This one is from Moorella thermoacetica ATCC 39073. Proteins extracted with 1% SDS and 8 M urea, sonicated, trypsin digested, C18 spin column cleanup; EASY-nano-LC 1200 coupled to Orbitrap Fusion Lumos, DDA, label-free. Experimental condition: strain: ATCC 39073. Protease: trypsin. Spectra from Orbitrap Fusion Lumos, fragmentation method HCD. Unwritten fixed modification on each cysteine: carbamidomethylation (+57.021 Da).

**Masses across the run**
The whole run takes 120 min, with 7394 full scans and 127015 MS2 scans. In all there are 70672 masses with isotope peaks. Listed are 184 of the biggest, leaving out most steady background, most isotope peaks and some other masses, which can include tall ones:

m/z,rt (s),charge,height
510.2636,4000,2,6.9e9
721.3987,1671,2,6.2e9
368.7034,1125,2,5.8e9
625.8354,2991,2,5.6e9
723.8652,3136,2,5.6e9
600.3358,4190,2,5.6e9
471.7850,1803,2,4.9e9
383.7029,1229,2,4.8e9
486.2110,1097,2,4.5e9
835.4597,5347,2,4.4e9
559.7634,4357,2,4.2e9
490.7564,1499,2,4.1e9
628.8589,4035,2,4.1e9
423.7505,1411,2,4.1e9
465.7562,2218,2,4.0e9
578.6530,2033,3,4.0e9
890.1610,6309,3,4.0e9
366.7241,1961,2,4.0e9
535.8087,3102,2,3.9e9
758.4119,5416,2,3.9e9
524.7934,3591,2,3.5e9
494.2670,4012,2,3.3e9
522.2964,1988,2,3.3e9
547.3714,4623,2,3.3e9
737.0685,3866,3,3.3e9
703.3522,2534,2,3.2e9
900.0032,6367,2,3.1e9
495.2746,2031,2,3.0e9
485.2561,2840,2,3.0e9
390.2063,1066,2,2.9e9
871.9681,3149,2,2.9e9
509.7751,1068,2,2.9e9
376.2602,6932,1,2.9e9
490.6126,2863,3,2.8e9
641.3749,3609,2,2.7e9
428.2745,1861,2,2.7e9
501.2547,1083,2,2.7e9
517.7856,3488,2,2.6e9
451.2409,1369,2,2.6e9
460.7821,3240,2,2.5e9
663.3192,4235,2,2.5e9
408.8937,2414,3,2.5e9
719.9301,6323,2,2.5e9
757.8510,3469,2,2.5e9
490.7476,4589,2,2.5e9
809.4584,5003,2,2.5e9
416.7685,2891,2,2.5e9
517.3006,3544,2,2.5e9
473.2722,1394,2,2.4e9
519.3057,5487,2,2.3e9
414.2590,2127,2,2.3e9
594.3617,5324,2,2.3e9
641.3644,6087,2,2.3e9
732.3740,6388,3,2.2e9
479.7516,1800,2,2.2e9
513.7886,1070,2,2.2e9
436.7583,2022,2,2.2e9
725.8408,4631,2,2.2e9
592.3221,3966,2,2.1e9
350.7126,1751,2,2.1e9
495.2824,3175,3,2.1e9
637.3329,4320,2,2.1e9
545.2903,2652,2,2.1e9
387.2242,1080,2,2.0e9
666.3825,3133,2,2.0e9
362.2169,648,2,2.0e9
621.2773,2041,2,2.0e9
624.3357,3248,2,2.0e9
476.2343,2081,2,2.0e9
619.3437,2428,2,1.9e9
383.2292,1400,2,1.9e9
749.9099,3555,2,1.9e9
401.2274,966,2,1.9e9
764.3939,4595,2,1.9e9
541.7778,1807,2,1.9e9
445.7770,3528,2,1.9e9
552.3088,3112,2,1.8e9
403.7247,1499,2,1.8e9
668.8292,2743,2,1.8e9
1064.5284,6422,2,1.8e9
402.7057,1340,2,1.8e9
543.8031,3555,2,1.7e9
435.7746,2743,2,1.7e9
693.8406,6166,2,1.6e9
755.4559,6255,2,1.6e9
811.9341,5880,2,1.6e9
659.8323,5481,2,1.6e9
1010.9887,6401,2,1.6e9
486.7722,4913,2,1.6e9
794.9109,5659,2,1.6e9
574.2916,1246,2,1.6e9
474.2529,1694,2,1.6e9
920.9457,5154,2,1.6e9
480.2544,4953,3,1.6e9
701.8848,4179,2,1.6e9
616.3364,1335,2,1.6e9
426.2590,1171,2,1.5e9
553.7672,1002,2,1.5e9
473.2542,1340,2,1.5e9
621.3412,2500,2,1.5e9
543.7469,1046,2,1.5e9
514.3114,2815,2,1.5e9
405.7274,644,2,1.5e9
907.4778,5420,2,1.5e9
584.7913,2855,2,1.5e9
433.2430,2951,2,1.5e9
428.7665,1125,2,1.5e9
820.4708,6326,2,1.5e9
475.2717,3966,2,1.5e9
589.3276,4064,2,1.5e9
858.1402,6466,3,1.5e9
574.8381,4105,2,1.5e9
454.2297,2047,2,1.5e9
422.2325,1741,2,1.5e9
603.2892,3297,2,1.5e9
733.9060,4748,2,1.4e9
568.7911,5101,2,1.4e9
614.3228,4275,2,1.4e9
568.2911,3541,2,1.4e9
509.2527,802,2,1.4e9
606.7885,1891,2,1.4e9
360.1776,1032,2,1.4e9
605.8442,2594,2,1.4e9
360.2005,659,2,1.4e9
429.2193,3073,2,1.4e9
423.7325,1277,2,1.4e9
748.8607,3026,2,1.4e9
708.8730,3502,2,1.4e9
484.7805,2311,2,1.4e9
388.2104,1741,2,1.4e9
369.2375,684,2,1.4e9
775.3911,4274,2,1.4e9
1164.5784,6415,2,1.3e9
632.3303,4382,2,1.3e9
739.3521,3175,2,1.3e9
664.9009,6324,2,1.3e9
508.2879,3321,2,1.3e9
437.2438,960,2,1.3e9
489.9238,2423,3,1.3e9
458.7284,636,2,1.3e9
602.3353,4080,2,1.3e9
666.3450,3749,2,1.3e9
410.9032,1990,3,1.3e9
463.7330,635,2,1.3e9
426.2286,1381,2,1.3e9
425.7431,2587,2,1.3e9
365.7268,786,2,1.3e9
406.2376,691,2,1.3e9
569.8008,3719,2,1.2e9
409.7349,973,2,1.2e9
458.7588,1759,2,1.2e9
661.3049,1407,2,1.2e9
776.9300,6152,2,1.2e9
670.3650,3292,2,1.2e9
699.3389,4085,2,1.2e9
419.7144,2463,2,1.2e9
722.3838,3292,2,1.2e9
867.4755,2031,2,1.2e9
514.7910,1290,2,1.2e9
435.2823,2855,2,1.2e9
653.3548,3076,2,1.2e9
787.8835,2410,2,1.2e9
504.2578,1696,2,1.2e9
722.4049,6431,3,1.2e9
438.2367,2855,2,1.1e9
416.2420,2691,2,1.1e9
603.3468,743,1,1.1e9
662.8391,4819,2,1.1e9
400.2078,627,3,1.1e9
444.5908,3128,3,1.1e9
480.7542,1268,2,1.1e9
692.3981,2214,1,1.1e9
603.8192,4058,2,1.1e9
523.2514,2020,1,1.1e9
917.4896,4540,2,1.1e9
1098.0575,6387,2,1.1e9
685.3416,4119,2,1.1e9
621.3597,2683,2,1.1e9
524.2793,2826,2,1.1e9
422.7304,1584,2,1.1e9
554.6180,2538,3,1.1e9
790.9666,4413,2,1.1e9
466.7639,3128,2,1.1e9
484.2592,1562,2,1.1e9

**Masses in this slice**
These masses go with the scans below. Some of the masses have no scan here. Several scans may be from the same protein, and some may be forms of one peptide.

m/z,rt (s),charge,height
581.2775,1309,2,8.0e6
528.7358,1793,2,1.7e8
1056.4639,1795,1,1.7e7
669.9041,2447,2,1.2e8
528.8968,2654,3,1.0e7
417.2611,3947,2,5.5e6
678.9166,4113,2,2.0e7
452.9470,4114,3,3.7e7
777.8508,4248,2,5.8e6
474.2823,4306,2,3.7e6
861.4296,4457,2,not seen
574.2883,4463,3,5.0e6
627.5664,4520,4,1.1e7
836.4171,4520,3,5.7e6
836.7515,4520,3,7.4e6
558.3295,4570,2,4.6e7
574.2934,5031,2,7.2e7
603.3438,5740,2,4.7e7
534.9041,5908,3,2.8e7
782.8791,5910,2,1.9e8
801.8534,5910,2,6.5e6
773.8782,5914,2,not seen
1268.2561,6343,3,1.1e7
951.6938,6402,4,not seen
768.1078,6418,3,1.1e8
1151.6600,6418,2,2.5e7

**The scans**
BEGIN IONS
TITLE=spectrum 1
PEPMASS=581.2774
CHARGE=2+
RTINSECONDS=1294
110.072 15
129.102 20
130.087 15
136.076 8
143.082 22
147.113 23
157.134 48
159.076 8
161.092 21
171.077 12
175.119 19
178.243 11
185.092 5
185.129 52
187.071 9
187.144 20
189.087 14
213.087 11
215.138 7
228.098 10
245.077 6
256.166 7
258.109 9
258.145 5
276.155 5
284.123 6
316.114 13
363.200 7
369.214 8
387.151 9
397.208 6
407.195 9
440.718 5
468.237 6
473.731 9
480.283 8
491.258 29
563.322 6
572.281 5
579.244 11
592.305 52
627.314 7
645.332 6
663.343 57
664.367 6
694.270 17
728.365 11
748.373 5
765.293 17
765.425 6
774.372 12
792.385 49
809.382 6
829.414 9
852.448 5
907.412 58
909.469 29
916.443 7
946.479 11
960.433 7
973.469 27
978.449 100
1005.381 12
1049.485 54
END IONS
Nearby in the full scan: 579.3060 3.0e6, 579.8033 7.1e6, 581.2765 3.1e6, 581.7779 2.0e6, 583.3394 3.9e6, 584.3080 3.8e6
Peak assignments: -
First choice: unassigned

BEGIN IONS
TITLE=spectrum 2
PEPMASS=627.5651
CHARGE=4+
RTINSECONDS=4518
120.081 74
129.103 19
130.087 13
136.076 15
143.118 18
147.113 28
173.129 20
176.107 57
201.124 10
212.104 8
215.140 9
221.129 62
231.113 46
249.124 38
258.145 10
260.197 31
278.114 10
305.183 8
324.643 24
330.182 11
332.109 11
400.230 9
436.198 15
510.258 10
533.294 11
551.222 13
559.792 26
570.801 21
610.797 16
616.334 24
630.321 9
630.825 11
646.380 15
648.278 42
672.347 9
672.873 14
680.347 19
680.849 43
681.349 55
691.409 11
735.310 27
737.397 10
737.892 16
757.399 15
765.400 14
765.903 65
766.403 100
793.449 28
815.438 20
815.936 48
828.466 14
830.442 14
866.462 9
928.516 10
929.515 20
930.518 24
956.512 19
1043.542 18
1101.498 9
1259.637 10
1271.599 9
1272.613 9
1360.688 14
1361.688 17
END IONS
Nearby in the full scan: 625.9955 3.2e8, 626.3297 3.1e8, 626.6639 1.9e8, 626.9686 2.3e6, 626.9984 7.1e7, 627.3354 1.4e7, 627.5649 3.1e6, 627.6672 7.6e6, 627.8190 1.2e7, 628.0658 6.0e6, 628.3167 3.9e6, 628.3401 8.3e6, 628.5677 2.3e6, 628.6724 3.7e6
Peak assignments: 436.198 is y3; 551.222 is y4; 648.278 is y5; 324.643 is y5^2+; 735.310 is y6; 510.258 is b9^2+; 559.792 is b10^2+; 616.334 is b11^2+; 672.873 is b12^2+; 765.903 is b14^2+; 757.399 is b14-17^2+; 215.140 is a2; 120.081 is immonium F; 766.403 is b14^2+ M+1
First choice: LEFGLHHGQVLLADEISPDTCR
Estimated probability: 90%
Competing matches: -
From: Phosphoribosylaminoimidazole-succinocarboxamide synthase (purC, Q2RGU2)

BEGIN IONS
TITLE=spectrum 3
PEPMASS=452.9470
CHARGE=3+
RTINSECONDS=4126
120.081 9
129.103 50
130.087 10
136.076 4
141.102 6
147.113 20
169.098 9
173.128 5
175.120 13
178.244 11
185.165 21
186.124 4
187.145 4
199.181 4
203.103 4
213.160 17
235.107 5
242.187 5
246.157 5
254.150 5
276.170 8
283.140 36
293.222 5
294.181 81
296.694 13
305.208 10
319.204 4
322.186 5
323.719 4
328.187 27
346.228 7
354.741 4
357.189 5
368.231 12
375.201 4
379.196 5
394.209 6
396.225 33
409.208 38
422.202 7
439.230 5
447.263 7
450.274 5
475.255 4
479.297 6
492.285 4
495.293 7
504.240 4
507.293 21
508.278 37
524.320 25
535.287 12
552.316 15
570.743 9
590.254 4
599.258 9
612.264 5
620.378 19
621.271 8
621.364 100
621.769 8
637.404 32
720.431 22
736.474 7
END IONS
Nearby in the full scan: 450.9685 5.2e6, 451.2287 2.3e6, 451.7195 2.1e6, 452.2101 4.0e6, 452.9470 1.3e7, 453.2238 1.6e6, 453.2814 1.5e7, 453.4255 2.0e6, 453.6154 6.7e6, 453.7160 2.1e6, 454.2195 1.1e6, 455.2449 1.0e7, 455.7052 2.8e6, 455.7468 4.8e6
Peak assignments: 147.113 is y1; 294.181 is y2; 409.208 is y3; 508.278 is y4; 621.364 is y5; 720.431 is y6; 242.187 is b2; 524.320 is b5; 637.404 is b6; 319.204 is b6^2+; 736.474 is b7; 129.103 is y1-18; 130.087 is y1-17; 276.170 is y2-18; 507.293 is b5-17; 254.150 is b5-17^2+; 620.378 is b6-17; 141.102 is int. PA-28; 169.098 is int. PA; 185.165 is int. LV-28; 213.160 is int. LV; 283.140 is int. PAN; 328.187 is int. LVD; 396.225 is int. PANL; 475.255 is int. LVDF; 495.293 is int. PANLV; 120.081 is immonium F
First choice: LKPANLVLVDFK
Estimated probability: 99%
Competing matches: -
From: Phosphoribosylaminoimidazole-succinocarboxamide synthase (purC, Q2RGU2)

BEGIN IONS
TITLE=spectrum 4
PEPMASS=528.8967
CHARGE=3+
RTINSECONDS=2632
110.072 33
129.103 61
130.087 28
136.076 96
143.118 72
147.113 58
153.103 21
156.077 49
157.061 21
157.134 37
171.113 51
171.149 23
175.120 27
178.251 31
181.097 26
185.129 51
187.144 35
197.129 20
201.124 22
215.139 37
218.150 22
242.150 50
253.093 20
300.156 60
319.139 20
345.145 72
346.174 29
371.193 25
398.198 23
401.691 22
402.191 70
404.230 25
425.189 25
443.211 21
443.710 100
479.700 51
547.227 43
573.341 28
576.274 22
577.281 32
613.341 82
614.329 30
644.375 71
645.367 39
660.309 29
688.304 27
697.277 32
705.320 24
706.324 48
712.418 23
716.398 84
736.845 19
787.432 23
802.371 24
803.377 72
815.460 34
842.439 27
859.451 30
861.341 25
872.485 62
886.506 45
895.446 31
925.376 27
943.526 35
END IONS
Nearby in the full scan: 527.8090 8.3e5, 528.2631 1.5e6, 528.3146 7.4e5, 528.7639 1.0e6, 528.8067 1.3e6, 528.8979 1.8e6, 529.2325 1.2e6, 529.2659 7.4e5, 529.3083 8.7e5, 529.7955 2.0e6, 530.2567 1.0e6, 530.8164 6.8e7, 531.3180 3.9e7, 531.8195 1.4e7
Peak assignments: 156.077 is y1; 319.139 is y2; 547.227 is y4; 660.309 is y5; 697.277 is b6; 925.376 is b8; 110.072 is immonium H; 136.076 is immonium Y
First choice: SDELHDPMINNYH
Estimated probability: 75%
Competing matches: none of these, 25%
From: Phosphoribosylaminoimidazole-succinocarboxamide synthase (purC, Q2RGU2), if the peptide is right

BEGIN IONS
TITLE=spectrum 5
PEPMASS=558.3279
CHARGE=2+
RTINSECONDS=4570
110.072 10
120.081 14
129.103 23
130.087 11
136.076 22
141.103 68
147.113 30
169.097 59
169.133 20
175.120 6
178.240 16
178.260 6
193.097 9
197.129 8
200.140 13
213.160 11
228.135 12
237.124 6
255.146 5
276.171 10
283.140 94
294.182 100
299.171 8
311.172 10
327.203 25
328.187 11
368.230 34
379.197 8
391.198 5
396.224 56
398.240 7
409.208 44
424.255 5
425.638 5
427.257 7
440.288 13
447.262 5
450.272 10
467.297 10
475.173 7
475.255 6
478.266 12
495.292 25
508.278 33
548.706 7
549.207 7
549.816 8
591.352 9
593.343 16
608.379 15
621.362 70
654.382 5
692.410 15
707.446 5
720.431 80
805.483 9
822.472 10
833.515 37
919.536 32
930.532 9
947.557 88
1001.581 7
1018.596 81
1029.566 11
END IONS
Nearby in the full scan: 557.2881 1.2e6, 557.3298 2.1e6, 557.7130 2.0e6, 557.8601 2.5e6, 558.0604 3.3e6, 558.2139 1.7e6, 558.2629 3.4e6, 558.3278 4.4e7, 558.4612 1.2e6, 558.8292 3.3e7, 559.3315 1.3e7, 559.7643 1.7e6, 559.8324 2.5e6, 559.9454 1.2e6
Compared with scan 3, this peptide measures about 241.18 Da lighter. The peaks in common include that scan's y1, y2, y3, y4, y5 and y6. Shifted by that mass: that scan's b5 to 283.140 (b3 here), b6 to 396.224 (b4 here), b7 to 495.292 (b5 here).
Peak assignments: 147.113 is y1; 294.182 is y2; 409.208 is y3; 508.278 is y4; 621.362 is y5; 720.431 is y6; 833.515 is y7; 947.557 is y8; 1018.596 is y9; 169.097 is b2; 283.140 is b3; 396.224 is b4; 495.292 is b5; 608.379 is b6; 707.446 is b7; 822.472 is b8; 129.103 is y1-18; 130.087 is y1-17; 276.171 is y2-18; 391.198 is y3-18; 930.532 is y8-17; 379.197 is b4-17; 478.266 is b5-17; 591.352 is b6-17; 141.103 is a2; 255.146 is a3; 368.230 is a4; 467.297 is a5; 549.816 is precursor-17^2+; 200.140 is int. NL-28; 213.160 is int. LV; 228.135 is int. NL; 299.171 is int. ANL; 327.203 is int. NLV; 328.187 is int. LVD; 398.240 is int. ANLV; 427.257 is int. VLVD; 440.288 is int. NLVL; 475.255 is int. LVDF; 120.081 is immonium F
First choice: PANLVLVDFK
Estimated probability: 99%
Competing matches: -
From: Phosphoribosylaminoimidazole-succinocarboxamide synthase (purC, Q2RGU2)

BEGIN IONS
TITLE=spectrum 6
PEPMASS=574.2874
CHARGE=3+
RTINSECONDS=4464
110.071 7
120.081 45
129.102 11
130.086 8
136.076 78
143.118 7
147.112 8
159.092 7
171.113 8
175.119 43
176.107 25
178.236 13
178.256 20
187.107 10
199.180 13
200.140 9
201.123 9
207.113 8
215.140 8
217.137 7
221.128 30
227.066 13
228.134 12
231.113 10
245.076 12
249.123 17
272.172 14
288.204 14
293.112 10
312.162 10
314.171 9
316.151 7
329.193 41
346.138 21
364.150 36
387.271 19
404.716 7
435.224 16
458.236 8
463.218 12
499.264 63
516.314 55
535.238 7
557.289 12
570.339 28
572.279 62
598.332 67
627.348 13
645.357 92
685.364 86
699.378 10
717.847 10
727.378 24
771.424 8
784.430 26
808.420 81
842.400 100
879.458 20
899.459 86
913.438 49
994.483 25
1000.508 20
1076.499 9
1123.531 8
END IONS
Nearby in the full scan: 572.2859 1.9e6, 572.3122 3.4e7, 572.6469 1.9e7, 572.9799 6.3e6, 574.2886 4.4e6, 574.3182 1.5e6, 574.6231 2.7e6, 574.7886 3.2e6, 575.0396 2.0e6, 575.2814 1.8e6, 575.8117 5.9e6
Peak assignments: 175.119 is y1; 288.204 is y2; 387.271 is y3; 516.314 is y4; 645.357 is y5; 808.420 is y6; 404.716 is y6^2+; 879.458 is y7; 994.483 is y8; 1123.531 is y9; 499.264 is b5; 598.332 is b6; 727.378 is b7; 842.400 is b8; 913.438 is b9; 1076.499 is b10; 627.348 is y5-18; 570.339 is a6; 699.378 is a7; 143.118 is int. LG-28; 171.113 is int. LG; 227.066 is int. ED-18; 228.134 is int. LGG; 245.076 is int. ED; 293.112 is int. YE; 346.138 is int. AYE-18; 364.150 is int. AYE; 136.076 is immonium Y
First choice: RDLGGVEDAYEEVLR
Estimated probability: 99%
Competing matches: -
From: Phosphoribosylaminoimidazole-succinocarboxamide synthase (purC, Q2RGU2)

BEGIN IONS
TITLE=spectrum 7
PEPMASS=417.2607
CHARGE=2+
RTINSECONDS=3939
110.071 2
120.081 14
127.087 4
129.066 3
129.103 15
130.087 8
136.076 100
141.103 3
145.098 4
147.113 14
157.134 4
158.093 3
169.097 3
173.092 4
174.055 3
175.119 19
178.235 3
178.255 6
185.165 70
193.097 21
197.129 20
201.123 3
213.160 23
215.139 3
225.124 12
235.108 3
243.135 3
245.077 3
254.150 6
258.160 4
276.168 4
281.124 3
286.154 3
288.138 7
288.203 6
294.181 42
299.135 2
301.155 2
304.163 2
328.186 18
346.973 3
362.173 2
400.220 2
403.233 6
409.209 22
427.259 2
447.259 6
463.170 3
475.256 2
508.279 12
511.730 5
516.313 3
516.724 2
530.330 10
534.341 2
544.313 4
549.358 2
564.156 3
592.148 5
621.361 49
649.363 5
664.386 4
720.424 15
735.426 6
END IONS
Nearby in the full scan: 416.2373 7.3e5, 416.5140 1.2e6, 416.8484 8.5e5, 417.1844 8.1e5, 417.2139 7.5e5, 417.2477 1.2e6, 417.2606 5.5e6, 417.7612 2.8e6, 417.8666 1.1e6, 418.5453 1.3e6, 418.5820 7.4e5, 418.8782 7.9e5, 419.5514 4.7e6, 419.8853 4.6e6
Against scan 5, this peptide measures about 282.13 Da lighter. The peaks in common include scan 5's y1, y2, y3, y4, y5 and y6. Shifted by that mass: that scan's b5 to 213.160 (b2 here).
Peak assignments: 147.113 is y1; 294.181 is y2; 409.209 is y3; 508.279 is y4; 621.361 is y5; 720.424 is y6; 213.160 is b2; 129.103 is y1-18; 130.087 is y1-17; 185.165 is a2; 328.186 is int. LVD; 362.173 is int. VDF; 427.259 is int. VLVD; 475.256 is int. LVDF; 120.081 is immonium F
First choice: LVLVDFK
Estimated probability: 99%
Competing matches: -
From: Phosphoribosylaminoimidazole-succinocarboxamide synthase (purC, Q2RGU2)

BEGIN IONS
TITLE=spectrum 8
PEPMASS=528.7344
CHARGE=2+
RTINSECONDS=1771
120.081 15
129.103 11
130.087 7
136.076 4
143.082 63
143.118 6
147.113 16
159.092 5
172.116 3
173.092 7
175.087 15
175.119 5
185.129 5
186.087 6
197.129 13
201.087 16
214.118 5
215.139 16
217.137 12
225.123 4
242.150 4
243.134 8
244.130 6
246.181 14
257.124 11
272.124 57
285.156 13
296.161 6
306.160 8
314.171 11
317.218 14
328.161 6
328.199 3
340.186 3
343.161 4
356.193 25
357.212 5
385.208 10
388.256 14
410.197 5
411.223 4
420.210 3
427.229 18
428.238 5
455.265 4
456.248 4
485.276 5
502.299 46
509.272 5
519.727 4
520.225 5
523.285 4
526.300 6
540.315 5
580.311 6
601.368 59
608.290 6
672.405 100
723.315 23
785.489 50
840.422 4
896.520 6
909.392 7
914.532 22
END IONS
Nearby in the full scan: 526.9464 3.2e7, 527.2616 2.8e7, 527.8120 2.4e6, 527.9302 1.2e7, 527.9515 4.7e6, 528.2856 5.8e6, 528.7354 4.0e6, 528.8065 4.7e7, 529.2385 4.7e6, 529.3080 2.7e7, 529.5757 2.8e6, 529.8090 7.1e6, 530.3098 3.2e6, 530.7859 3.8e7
Peak assignments: 147.113 is y1; 420.210 is y4; 608.290 is y6; 723.315 is y7; 909.392 is y8; 129.103 is y1-18; 130.087 is y1-17; 306.160 is a2; 519.727 is precursor-18^2+; 520.225 is precursor-17^2+; 120.081 is immonium F; 159.092 is immonium W
First choice: FWDSTSGEK
Estimated probability: 90%
Competing matches: -
From: Phosphoribosylaminoimidazole-succinocarboxamide synthase (purC, Q2RGU2)
Likely interfering peptide: AAELAVNAAVK, 2+, precursor 528.81. Ions: 143.082 is b2; 246.181 is y2; 272.124 is b3; 317.218 is y3; 385.208 is b4; 388.256 is y4; 456.248 is b5; 502.299 is y5; 601.368 is y6; 672.405 is y7; 785.489 is y8; 914.532 is y9

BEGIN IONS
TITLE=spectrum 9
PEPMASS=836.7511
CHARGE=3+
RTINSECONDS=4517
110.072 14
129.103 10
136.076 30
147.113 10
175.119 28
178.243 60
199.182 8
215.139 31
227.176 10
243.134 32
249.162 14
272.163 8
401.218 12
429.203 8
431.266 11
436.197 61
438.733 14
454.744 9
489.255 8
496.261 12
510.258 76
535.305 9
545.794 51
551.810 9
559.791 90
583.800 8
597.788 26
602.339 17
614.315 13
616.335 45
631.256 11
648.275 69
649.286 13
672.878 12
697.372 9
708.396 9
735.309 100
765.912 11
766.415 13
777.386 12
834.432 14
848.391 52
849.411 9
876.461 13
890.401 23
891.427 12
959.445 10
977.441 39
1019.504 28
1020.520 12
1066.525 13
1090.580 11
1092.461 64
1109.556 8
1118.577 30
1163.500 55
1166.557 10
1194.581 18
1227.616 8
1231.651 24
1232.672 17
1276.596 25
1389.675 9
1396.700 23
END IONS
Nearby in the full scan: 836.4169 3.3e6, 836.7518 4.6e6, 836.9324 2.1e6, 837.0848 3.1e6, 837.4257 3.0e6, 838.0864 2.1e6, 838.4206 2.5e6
Peak assignments: 175.119 is y1; 436.197 is y3; 648.275 is y5; 735.309 is y6; 848.391 is y7; 977.441 is y8; 1092.461 is y9; 1163.500 is y10; 1276.596 is y11; 1389.675 is y12; 243.134 is b2; 697.372 is b6; 834.432 is b7; 1019.504 is b9; 510.258 is b9^2+; 1118.577 is b10; 559.791 is b10^2+; 1231.651 is b11; 616.335 is b11^2+; 672.878 is b12^2+; 708.396 is b13^2+; 765.912 is b14^2+; 631.256 is y5-17; 215.139 is a2; 1090.580 is a10; 199.182 is int. LL-28; 227.176 is int. LL; 110.072 is immonium H; 766.415 is b14^2+ M+1
First choice: LEFGLHHGQVLLADEISPDTCR selected as M+1
Estimated probability: 99%
Competing matches: -
From: Phosphoribosylaminoimidazole-succinocarboxamide synthase (purC, Q2RGU2)

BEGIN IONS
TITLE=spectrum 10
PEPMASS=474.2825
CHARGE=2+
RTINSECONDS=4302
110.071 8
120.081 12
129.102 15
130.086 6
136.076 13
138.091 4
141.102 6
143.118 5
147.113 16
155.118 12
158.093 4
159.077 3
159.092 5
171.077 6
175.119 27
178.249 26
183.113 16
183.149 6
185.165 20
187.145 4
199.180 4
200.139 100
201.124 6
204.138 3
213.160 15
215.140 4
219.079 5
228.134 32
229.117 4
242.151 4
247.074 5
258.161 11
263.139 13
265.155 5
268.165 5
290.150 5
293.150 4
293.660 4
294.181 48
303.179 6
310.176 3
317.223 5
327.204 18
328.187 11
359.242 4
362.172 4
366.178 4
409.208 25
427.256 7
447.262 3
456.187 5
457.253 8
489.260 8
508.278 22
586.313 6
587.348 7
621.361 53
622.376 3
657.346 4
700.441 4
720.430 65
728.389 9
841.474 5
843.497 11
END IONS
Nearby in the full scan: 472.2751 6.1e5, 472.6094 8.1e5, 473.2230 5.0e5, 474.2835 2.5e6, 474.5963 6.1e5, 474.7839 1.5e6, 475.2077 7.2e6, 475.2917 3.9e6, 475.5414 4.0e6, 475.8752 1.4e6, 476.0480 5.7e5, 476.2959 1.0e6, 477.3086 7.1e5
Against scan 7, the neutral mass is about 114.04 Da heavier. Recurring here: that scan's y1, y2, y3, y4, y5 and y6. Shifted by that mass: that scan's b2 to 327.204 (b3 here).
Peak assignments: 147.113 is y1; 294.181 is y2; 409.208 is y3; 508.278 is y4; 621.361 is y5; 720.430 is y6; 228.134 is b2; 327.204 is b3; 129.102 is y1-18; 130.086 is y1-17; 310.176 is b3-17; 200.139 is a2; 185.165 is int. LV-28; 213.160 is int. LV; 328.187 is int. LVD; 362.172 is int. VDF; 427.256 is int. VLVD; 120.081 is immonium F
First choice: NLVLVDFK
Estimated probability: 99%
Competing matches: -
From: Phosphoribosylaminoimidazole-succinocarboxamide synthase (purC, Q2RGU2)

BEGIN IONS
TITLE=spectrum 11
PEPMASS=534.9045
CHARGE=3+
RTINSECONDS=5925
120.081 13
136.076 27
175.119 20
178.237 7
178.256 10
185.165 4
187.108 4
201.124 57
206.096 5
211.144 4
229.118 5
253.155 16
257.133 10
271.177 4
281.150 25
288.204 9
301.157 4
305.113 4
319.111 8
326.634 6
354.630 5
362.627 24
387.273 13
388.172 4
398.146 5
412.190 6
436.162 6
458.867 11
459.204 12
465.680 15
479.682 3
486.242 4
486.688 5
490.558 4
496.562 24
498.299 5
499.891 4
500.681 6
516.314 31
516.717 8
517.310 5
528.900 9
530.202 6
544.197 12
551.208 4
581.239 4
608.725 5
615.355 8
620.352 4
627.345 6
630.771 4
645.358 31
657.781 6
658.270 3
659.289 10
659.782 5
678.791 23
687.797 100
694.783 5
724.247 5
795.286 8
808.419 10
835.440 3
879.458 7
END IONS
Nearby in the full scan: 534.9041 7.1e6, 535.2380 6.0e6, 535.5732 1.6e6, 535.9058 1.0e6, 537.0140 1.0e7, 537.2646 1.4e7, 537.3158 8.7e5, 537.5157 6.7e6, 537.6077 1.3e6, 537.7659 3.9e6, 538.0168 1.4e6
Relative to scan 6, the neutral mass is about 118.15 Da lighter. The peaks in common include scan 6's y1, y2, y3, y4, y5, y6 and y7. Moved by the same mass: that scan's b8 to 724.247 (b7 here), b9 to 795.286 (b8 here).
Peak assignments: 175.119 is y1; 288.204 is y2; 387.273 is y3; 516.314 is y4; 645.358 is y5; 808.419 is y6; 879.458 is y7; 516.717 is y8^2+; 581.239 is y9^2+; 630.771 is y10^2+; 659.289 is y11^2+; 687.797 is y12^2+; 458.867 is y12^3+; 496.562 is y13^3+; 229.118 is b2; 724.247 is b7; 795.286 is b8; 271.177 is y2-17; 498.299 is y4-18; 627.345 is y5-18; 678.791 is y12-18^2+; 201.124 is a2; 528.900 is precursor-18^3+; 136.076 is immonium Y; 459.204 is y12^3+ M+1
First choice: DLGGVEDAYEEVLR with a calcium ion in place of two protons (+37.947 Da); the site is not settled
Estimated probability: 90%
Competing matches: -
From: Phosphoribosylaminoimidazole-succinocarboxamide synthase (purC, Q2RGU2)

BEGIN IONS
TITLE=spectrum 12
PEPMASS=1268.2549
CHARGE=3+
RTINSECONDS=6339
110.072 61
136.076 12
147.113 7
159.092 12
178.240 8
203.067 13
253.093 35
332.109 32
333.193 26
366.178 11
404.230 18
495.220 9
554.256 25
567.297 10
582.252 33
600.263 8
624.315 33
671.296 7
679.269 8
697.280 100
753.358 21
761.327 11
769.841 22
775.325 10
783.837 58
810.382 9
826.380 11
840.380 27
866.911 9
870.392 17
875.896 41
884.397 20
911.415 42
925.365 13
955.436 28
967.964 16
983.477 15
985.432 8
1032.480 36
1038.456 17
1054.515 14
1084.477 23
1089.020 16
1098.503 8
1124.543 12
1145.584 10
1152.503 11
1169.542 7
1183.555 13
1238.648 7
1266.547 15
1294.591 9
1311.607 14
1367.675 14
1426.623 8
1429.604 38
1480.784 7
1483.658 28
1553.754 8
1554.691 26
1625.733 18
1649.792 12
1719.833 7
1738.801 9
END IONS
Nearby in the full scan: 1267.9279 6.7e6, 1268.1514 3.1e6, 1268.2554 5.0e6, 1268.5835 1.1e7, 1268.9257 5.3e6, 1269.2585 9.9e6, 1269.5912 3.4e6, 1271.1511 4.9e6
Peak assignments: 147.113 is y1; 333.193 is y2; 404.230 is y3; 567.297 is y4; 624.315 is y5; 753.358 is y6; 884.397 is y7; 955.436 is y8; 1084.477 is y9; 1183.555 is y10; 1311.607 is y11; 1426.623 is y12; 1483.658 is y13; 1554.691 is y14; 1625.733 is y15; 1738.801 is y16; 203.067 is b2; 332.109 is b3; 582.252 is b5; 697.280 is b6; 925.365 is b8; 1038.456 is b9; 1152.503 is b10; 1266.547 is b11; 1429.604 is b12; 783.837 is b13^2+; 840.380 is b14^2+; 875.896 is b15^2+; 911.415 is b16^2+; 967.964 is b17^2+; 1032.480 is b18^2+; 1089.020 is b19^2+; 1124.543 is b20^2+; 1294.591 is y11-17; 679.269 is b6-18; 775.325 is b13-17^2+; 554.256 is a5; 253.093 is int. HD; 366.178 is int. LHD; 495.220 is int. DELH; 110.072 is immonium H; 136.076 is immonium Y; 159.092 is immonium W
First choice: SDELHDPMINNYHIAALELAAGDQVEAMEGYAWK selected as M+1
Estimated probability: 99%
Competing matches: -
From: Phosphoribosylaminoimidazole-succinocarboxamide synthase (purC, Q2RGU2)

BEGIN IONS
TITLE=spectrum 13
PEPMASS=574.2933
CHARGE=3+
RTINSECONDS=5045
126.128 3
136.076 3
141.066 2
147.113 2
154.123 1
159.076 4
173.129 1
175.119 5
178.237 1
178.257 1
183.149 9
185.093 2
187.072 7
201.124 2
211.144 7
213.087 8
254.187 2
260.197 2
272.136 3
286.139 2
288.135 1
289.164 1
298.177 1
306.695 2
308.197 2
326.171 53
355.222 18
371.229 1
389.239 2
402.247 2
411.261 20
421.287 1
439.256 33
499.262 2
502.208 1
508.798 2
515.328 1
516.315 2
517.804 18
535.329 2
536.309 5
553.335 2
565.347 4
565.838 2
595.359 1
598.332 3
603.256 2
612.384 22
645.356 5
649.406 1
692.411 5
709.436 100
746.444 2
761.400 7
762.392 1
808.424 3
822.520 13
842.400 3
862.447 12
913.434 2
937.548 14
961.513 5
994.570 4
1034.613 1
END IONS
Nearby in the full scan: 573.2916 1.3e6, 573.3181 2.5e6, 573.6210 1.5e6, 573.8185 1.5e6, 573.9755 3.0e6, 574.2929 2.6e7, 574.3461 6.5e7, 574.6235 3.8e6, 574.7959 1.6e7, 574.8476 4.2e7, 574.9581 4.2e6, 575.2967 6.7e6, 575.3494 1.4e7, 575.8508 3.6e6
The same precursor as scan 6, but 10 min later. Recurring here: that scan's b5, b6, b8, b9, y1, y4, y5 and y6.
Peak assignments: 175.119 is y1; 516.315 is y4; 645.356 is y5; 808.424 is y6; 272.136 is b2; 499.262 is b5; 598.332 is b6; 842.400 is b8; 913.434 is b9; 136.076 is immonium Y
First choice: RDLGGVEDAYEEVLR
Estimated probability: 90%
Competing matches: -
From: Phosphoribosylaminoimidazole-succinocarboxamide synthase (purC, Q2RGU2)
Likely interfering peptide: GEVTWWEIK, 2+, precursor 574.29. Ions: 147.113 is y1; 187.072 is b2; 260.197 is y2; 286.139 is b3; 389.239 is y3; 761.400 is y5; 862.447 is y6; 961.513 is y7

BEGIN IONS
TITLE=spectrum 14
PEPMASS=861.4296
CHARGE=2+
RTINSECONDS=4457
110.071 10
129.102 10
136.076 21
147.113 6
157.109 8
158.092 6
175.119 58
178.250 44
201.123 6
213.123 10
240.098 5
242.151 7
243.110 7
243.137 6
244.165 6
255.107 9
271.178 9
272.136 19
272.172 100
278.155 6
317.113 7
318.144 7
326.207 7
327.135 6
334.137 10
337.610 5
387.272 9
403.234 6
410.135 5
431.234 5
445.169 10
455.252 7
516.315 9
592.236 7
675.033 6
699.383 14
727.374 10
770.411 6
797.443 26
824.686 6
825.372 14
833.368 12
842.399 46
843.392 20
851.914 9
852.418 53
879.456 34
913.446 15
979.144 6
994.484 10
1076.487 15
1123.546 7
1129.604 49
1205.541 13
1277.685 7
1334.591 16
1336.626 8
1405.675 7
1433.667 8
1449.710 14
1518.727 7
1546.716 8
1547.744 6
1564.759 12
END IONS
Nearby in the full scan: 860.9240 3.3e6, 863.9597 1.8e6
Peak assignments: 175.119 is y1; 387.272 is y3; 516.315 is y4; 879.456 is y7; 994.484 is y8; 1123.546 is y9; 1336.626 is y12; 1449.710 is y13; 1564.759 is y14; 272.136 is b2; 727.374 is b7; 842.399 is b8; 913.446 is b9; 1076.487 is b10; 1205.541 is b11; 1334.591 is b12; 1433.667 is b13; 1546.716 is b14; 157.109 is y1-18; 158.092 is y1-17; 271.178 is y2-17; 431.234 is y7-18^2+; 1547.744 is y14-17; 255.107 is b2-17; 825.372 is b8-17; 699.383 is a7; 851.914 is precursor-18^2+; 852.418 is precursor-17^2+; 136.076 is immonium Y
First choice: RDLGGVEDAYEEVLR selected as M+1
Estimated probability: 99%
Competing matches: -
From: Phosphoribosylaminoimidazole-succinocarboxamide synthase (purC, Q2RGU2)

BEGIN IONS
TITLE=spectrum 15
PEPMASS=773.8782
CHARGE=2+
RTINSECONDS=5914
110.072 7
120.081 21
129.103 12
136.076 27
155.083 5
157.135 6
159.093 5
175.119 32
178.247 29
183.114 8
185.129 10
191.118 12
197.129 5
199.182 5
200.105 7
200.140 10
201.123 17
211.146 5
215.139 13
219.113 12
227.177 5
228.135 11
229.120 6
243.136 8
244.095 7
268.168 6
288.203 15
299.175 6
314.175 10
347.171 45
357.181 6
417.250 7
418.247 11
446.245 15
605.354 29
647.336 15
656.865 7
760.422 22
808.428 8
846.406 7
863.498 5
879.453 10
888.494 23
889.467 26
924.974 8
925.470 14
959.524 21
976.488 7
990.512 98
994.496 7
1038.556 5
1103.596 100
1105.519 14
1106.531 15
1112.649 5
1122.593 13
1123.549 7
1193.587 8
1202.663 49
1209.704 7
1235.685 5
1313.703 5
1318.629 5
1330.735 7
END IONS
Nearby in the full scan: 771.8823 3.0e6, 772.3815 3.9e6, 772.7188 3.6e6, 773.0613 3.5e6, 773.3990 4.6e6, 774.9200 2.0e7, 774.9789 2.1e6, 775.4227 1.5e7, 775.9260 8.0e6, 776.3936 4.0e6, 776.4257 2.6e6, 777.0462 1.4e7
Peak assignments: -
First choice: no peptide assigned

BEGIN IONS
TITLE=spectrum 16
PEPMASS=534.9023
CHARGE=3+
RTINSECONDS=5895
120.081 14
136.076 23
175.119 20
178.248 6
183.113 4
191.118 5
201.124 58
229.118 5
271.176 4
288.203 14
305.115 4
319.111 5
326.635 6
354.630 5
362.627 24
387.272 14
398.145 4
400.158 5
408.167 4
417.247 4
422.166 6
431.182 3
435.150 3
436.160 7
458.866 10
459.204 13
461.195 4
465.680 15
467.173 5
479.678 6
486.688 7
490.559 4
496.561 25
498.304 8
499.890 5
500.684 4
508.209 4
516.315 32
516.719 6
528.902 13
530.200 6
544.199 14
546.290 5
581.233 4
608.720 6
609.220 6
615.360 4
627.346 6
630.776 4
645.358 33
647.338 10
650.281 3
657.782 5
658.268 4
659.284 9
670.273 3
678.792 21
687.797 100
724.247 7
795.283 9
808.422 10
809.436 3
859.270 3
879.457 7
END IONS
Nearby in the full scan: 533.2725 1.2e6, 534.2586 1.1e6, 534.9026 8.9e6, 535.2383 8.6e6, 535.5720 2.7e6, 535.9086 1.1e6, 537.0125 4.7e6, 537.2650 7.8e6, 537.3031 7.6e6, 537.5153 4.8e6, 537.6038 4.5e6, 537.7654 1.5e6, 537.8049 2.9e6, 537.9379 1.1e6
The same precursor as scan 11 and at about the same time. A modification may sit on another residue here, which would move the fragments between the two sites. The peaks in common include scan 11's y5, y6, y7, y10^2+, y11^2+, y12^2+, y12^3+ and y13^3+.
Peak assignments: 175.119 is y1; 288.203 is y2; 387.272 is y3; 516.315 is y4; 645.358 is y5; 808.422 is y6; 879.457 is y7; 630.776 is y10^2+; 659.284 is y11^2+; 687.797 is y12^2+; 458.866 is y12^3+; 496.561 is y13^3+; 229.118 is b2; 609.220 is b6; 724.247 is b7; 795.283 is b8; 271.176 is y2-17; 498.304 is y4-18; 627.346 is y5-18; 650.281 is y11-18^2+; 678.792 is y12-18^2+; 201.124 is a2; 528.902 is precursor-18^3+; 136.076 is immonium Y; 459.204 is y12^3+ M+1
First choice: DLGGVEDAYEEVLR and a calcium ion in place of two protons (+37.947 Da), position not fixed by the fragments
Estimated probability: 90%
Competing matches: -
From: Phosphoribosylaminoimidazole-succinocarboxamide synthase (purC, Q2RGU2)

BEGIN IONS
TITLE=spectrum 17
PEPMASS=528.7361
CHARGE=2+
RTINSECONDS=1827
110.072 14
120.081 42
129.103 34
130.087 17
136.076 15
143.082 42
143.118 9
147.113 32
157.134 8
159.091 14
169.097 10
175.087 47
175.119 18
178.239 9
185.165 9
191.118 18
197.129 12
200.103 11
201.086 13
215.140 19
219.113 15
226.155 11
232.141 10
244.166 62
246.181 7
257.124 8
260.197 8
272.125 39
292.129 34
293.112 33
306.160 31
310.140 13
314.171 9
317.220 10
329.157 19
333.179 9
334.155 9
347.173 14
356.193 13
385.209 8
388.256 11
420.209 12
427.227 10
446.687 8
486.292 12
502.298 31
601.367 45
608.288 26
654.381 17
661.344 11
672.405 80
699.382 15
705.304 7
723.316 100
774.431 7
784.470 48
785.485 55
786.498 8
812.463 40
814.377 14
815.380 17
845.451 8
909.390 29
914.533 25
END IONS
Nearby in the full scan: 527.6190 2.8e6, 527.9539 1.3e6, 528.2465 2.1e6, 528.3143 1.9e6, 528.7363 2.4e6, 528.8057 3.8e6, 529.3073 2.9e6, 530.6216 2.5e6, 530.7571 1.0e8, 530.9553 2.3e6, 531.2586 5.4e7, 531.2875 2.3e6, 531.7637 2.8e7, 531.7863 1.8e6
The same precursor as scan 8. Recurring here: scan 8's y1, y4, y6, y7 and y8.
Peak assignments: 147.113 is y1; 333.179 is y3; 420.209 is y4; 608.288 is y6; 723.316 is y7; 909.390 is y8; 334.155 is b2; 129.103 is y1-18; 130.087 is y1-17; 705.304 is y7-18; 446.687 is y8-17^2+; 306.160 is a2; 120.081 is immonium F; 159.091 is immonium W
First choice: FWDSTSGEK
Estimated probability: 99%
Competing matches: -
From: Phosphoribosylaminoimidazole-succinocarboxamide synthase (purC, Q2RGU2)
Likely interfering peptide: AAELAVNAAVK, 2+, precursor 528.80. Ions: 143.082 is b2; 246.181 is y2; 272.125 is b3; 317.220 is y3; 385.209 is b4; 388.256 is y4; 502.298 is y5; 601.367 is y6; 672.405 is y7; 785.485 is y8; 914.533 is y9

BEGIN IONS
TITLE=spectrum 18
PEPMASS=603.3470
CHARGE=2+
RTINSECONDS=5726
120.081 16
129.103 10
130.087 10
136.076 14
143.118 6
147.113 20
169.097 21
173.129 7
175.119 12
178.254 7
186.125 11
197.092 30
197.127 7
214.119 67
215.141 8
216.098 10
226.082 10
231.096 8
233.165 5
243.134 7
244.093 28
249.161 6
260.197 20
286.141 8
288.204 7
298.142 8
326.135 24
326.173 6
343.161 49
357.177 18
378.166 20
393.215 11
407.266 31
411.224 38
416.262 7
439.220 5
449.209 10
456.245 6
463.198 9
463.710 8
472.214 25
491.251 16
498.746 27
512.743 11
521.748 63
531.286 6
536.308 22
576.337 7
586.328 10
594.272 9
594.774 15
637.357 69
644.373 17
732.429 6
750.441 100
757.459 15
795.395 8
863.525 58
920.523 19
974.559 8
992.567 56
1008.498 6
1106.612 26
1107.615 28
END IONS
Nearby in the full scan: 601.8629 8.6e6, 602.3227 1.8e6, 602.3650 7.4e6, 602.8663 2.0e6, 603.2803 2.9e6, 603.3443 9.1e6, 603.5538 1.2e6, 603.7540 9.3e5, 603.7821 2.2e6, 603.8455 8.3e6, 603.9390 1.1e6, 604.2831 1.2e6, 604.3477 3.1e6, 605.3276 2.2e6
Peak assignments: 147.113 is y1; 260.197 is y2; 407.266 is y3; 536.308 is y4; 637.357 is y5; 750.441 is y6; 863.525 is y7; 992.567 is y8; 1106.612 is y9; 214.119 is b2; 343.161 is b3; 456.245 is b4; 129.103 is y1-18; 130.087 is y1-17; 732.429 is y6-18; 974.559 is y8-18; 197.092 is b2-17; 326.135 is b3-17; 439.220 is b4-17; 186.125 is a2; 197.127 is int. LT-18; 215.141 is int. LT; 216.098 is int. NE-28; 226.082 is int. NE-18; 231.096 is int. TE; 243.134 is int. EL; 244.093 is int. NE; 357.177 is int. NEL; 378.166 is int. TEF; 491.251 is int. LTEF; 120.081 is immonium F; 1107.615 is y9 M+1
First choice: VNELLTEFLK
Estimated probability: 90%
Competing matches: -
From: Phosphoribosylaminoimidazole-succinocarboxamide synthase (purC, Q2RGU2)

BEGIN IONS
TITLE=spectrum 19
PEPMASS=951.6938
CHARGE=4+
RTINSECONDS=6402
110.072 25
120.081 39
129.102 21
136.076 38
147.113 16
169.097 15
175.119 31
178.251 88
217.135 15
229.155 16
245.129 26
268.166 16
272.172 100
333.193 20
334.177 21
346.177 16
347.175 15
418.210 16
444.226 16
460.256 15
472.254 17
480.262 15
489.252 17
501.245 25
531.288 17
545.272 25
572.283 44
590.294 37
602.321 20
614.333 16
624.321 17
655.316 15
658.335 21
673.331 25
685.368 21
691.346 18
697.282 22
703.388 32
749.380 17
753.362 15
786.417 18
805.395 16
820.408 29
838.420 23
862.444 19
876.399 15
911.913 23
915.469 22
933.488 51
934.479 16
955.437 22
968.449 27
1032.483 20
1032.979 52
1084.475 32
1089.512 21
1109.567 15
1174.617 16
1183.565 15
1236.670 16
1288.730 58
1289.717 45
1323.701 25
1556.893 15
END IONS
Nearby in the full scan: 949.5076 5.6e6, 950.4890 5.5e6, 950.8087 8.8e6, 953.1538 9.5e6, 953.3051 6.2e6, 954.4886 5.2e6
Peak assignments: 147.113 is y1; 333.193 is y2; 624.321 is y5; 753.362 is y6; 955.437 is y8; 1084.475 is y9; 1183.565 is y10; 697.282 is b6; 876.399 is b15^2+; 911.913 is b16^2+; 968.449 is b17^2+; 1032.979 is b18^2+; 1089.512 is b19^2+; 129.102 is y1-18; 1109.567 is y21-18^2+; 110.072 is immonium H; 136.076 is immonium Y
First choice: SDELHDPMIN(deam)NYHIAALELAAGDQVEAMEGYAWK selected as M+1
Estimated probability: 50%
Competing matches: SDELHDPMINN(deam)YHIAALELAAGDQVEAMEGYAWK selected as M+1, 40%
From: Phosphoribosylaminoimidazole-succinocarboxamide synthase (purC, Q2RGU2)

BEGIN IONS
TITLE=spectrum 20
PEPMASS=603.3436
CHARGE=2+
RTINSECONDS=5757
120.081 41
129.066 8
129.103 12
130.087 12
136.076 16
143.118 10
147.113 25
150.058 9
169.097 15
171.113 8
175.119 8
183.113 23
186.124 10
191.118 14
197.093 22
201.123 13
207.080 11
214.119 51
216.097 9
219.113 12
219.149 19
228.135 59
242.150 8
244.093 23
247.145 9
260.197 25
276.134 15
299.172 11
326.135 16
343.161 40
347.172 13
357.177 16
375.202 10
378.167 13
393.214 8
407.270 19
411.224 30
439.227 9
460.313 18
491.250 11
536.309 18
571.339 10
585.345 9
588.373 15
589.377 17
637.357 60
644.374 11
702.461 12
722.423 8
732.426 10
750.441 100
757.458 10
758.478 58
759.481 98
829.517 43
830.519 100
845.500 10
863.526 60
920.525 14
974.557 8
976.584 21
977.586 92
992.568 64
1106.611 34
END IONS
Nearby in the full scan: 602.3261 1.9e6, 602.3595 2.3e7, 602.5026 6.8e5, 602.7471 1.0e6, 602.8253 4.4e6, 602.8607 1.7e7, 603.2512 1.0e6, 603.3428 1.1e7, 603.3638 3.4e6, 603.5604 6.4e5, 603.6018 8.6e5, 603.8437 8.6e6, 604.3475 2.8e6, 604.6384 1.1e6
The same precursor as scan 18. The peaks in common include that scan's y2, y3, y4, y5, y6, y7, y8 and y9.
Peak assignments: 147.113 is y1; 260.197 is y2; 407.270 is y3; 536.309 is y4; 637.357 is y5; 750.441 is y6; 863.526 is y7; 992.568 is y8; 1106.611 is y9; 214.119 is b2; 343.161 is b3; 129.103 is y1-18; 130.087 is y1-17; 732.426 is y6-18; 974.557 is y8-18; 197.093 is b2-17; 326.135 is b3-17; 186.124 is a2; 216.097 is int. NE-28; 244.093 is int. NE; 357.177 is int. NEL; 378.167 is int. TEF; 491.250 is int. LTEF; 120.081 is immonium F
First choice: VNELLTEFLK
Estimated probability: 99%
Competing matches: -
From: Phosphoribosylaminoimidazole-succinocarboxamide synthase (purC, Q2RGU2)

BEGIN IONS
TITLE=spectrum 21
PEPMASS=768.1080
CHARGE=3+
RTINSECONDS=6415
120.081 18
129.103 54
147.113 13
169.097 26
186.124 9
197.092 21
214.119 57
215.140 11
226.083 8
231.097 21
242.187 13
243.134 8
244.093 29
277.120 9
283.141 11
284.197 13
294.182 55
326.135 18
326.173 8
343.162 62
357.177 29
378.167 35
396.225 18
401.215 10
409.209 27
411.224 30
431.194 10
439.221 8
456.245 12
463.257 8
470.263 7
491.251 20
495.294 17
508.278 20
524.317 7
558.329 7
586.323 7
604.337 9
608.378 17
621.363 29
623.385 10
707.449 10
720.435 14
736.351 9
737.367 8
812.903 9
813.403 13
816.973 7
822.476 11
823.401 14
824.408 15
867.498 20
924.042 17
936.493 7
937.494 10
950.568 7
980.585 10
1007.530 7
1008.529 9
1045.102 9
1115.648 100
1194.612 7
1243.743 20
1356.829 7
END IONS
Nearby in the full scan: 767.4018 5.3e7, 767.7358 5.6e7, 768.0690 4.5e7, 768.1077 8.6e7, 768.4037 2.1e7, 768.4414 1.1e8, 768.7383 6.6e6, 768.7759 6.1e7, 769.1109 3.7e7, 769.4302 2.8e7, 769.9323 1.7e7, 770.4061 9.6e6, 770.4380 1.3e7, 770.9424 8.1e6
Relative to scan 3, this peptide measures about 945.48 Da heavier. The peaks in common include that scan's y1, y2, y3, y4, y5 and y6.
Peak assignments: 147.113 is y1; 294.182 is y2; 409.209 is y3; 508.278 is y4; 621.363 is y5; 720.435 is y6; 1115.648 is y10; 558.329 is y10^2+; 1243.743 is y11; 1356.829 is y12; 816.973 is y14^2+; 867.498 is y15^2+; 924.042 is y16^2+; 980.585 is y17^2+; 1045.102 is y18^2+; 214.119 is b2; 343.162 is b3; 456.245 is b4; 129.103 is y1-18; 491.251 is y4-17; 604.337 is y5-17; 197.092 is b2-17; 326.135 is b3-17; 439.221 is b4-17; 186.124 is a2; 169.097 is int. PA; 215.140 is int. LT; 226.083 is int. NE-18; 231.097 is int. TE; 242.187 is int. LK; 243.134 is int. EL; 244.093 is int. NE; 277.120 is int. EF; 283.141 is int. PAN; 357.177 is int. NEL; 378.167 is int. TEF; 396.225 is int. PANL; 470.263 is int. NELL; 495.294 is int. PANLV; 608.378 is int. PANLVL; 120.081 is immonium F
First choice: VNELLTEFLKPANLVLVDFK
Estimated probability: 99%
Competing matches: -
From: Phosphoribosylaminoimidazole-succinocarboxamide synthase (purC, Q2RGU2)
Likely interfering peptide: LGLVFFPAFDWAISPTHPER, 3+, precursor 767.40. Ions: 284.197 is b3; 401.215 is y3; 936.493 is y8; 1007.530 is y9

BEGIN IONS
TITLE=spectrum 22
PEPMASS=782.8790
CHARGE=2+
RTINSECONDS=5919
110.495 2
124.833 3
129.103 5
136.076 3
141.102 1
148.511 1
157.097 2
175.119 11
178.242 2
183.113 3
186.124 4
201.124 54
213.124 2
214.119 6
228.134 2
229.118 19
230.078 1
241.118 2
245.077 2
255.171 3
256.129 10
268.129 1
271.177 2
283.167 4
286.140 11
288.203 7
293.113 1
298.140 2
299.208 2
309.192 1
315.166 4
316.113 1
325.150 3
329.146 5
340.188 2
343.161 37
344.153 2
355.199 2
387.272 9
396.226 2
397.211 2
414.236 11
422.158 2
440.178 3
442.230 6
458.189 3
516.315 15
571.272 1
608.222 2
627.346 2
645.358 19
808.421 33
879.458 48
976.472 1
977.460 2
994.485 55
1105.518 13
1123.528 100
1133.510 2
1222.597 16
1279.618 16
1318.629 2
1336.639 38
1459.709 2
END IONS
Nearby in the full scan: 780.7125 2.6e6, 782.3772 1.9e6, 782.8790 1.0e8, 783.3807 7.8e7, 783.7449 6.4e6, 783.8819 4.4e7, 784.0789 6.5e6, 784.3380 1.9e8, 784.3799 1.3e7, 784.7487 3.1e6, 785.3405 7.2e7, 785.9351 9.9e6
Relative to scan 16, this peptide measures about 37.94 Da lighter. Shared peaks include that scan's b2, y1, y2, y3, y4, y5, y6 and y7. Shifted by that mass: scan 16's b6 to 571.272.
Peak assignments: 175.119 is y1; 288.203 is y2; 387.272 is y3; 516.315 is y4; 645.358 is y5; 808.421 is y6; 879.458 is y7; 994.485 is y8; 1123.528 is y9; 1222.597 is y10; 1279.618 is y11; 1336.639 is y12; 229.118 is b2; 286.140 is b3; 343.161 is b4; 442.230 is b5; 571.272 is b6; 271.177 is y2-17; 627.346 is y5-18; 976.472 is y8-18; 977.460 is y8-17; 1105.518 is y9-18; 1318.629 is y12-18; 268.129 is b3-18; 325.150 is b4-18; 201.124 is a2; 315.166 is a4; 414.236 is a5; 129.103 is int. GV-28; 157.097 is int. GV; 214.119 is int. GGV; 228.134 is int. LGG; 245.077 is int. ED; 293.113 is int. YE; 316.113 is int. EDA; 422.158 is int. YEE; 136.076 is immonium Y
First choice: DLGGVEDAYEEVLR
Estimated probability: 99%
Competing matches: -
From: Phosphoribosylaminoimidazole-succinocarboxamide synthase (purC, Q2RGU2)

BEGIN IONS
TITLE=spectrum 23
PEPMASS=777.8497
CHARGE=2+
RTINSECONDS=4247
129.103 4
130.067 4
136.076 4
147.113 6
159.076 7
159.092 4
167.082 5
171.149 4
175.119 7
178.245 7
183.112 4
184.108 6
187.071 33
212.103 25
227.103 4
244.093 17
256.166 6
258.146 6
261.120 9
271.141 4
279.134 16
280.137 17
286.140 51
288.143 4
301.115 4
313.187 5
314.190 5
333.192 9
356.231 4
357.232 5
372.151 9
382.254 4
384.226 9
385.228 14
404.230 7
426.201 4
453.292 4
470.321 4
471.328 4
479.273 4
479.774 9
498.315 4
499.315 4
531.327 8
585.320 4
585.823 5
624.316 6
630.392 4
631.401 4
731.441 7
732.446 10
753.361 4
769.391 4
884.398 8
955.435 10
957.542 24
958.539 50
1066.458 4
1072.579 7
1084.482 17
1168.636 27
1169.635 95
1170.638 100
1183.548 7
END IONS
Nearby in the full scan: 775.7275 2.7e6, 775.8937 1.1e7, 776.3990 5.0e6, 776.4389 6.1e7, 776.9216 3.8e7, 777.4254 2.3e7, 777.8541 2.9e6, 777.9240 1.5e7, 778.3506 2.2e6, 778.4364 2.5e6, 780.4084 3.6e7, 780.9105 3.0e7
Peak assignments: 147.113 is y1; 333.192 is y2; 404.230 is y3; 624.316 is y5; 753.361 is y6; 884.398 is y7; 955.435 is y8; 1084.482 is y9; 1183.548 is y10; 244.093 is b3; 372.151 is b4; 129.103 is y1-18; 1066.458 is y9-18; 136.076 is immonium Y; 159.092 is immonium W
First choice: AGDQVEAMEGYAWK
Estimated probability: 90%
Competing matches: -
From: Phosphoribosylaminoimidazole-succinocarboxamide synthase (purC, Q2RGU2)

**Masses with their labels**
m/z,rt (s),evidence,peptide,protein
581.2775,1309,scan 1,unknown,-
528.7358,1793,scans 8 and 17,FWDSTSGEK,purC
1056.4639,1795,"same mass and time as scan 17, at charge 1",FWDSTSGEK,purC
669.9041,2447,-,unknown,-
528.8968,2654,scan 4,SDELHDPMINNYH (uncertain),"purC, if the peptide is right"
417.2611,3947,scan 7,LVLVDFK,purC
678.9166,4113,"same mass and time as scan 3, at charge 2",LKPANLVLVDFK,purC
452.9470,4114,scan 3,LKPANLVLVDFK,purC
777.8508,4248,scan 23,AGDQVEAMEGYAWK,purC
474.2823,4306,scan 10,NLVLVDFK,purC
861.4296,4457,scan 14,RDLGGVEDAYEEVLR selected as M+1,purC
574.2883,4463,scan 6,RDLGGVEDAYEEVLR,purC
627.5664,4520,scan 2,LEFGLHHGQVLLADEISPDTCR,purC
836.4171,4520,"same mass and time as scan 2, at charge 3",LEFGLHHGQVLLADEISPDTCR,purC
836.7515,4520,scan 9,LEFGLHHGQVLLADEISPDTCR selected as M+1,purC
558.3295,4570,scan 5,PANLVLVDFK,purC
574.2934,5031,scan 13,RDLGGVEDAYEEVLR,purC
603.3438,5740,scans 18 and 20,VNELLTEFLK,purC
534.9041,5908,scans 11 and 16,DLGGVEDAYEEVLR + a calcium ion in place of two protons (+37.947 Da) (site open),purC
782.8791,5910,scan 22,DLGGVEDAYEEVLR,purC
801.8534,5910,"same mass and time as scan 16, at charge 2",DLGGVEDAYEEVLR with a calcium ion in place of two protons (+37.947 Da) (unlocalised),purC
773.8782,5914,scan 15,unknown,-
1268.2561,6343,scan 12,SDELHDPMINNYHIAALELAAGDQVEAMEGYAWK selected as M+1,purC
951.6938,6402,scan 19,SDELHDPMIN(deam)NYHIAALELAAGDQVEAMEGYAWK selected as M+1 (uncertain),purC
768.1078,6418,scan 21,VNELLTEFLKPANLVLVDFK,purC
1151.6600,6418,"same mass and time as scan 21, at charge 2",VNELLTEFLKPANLVLVDFK,purC

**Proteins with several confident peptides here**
- Scans 2, 3, 5, 6, 7, 8, 9, 10, 11, 12, 13, 14, 16, 17, 18, 19, 20, 21, 22 and 23: 12 peptides of Phosphoribosylaminoimidazole-succinocarboxamide synthase (purC, Q2RGU2). These scans cover residues 125-209 and 217-231 of its 244 residues. Scan 4 may belong here too.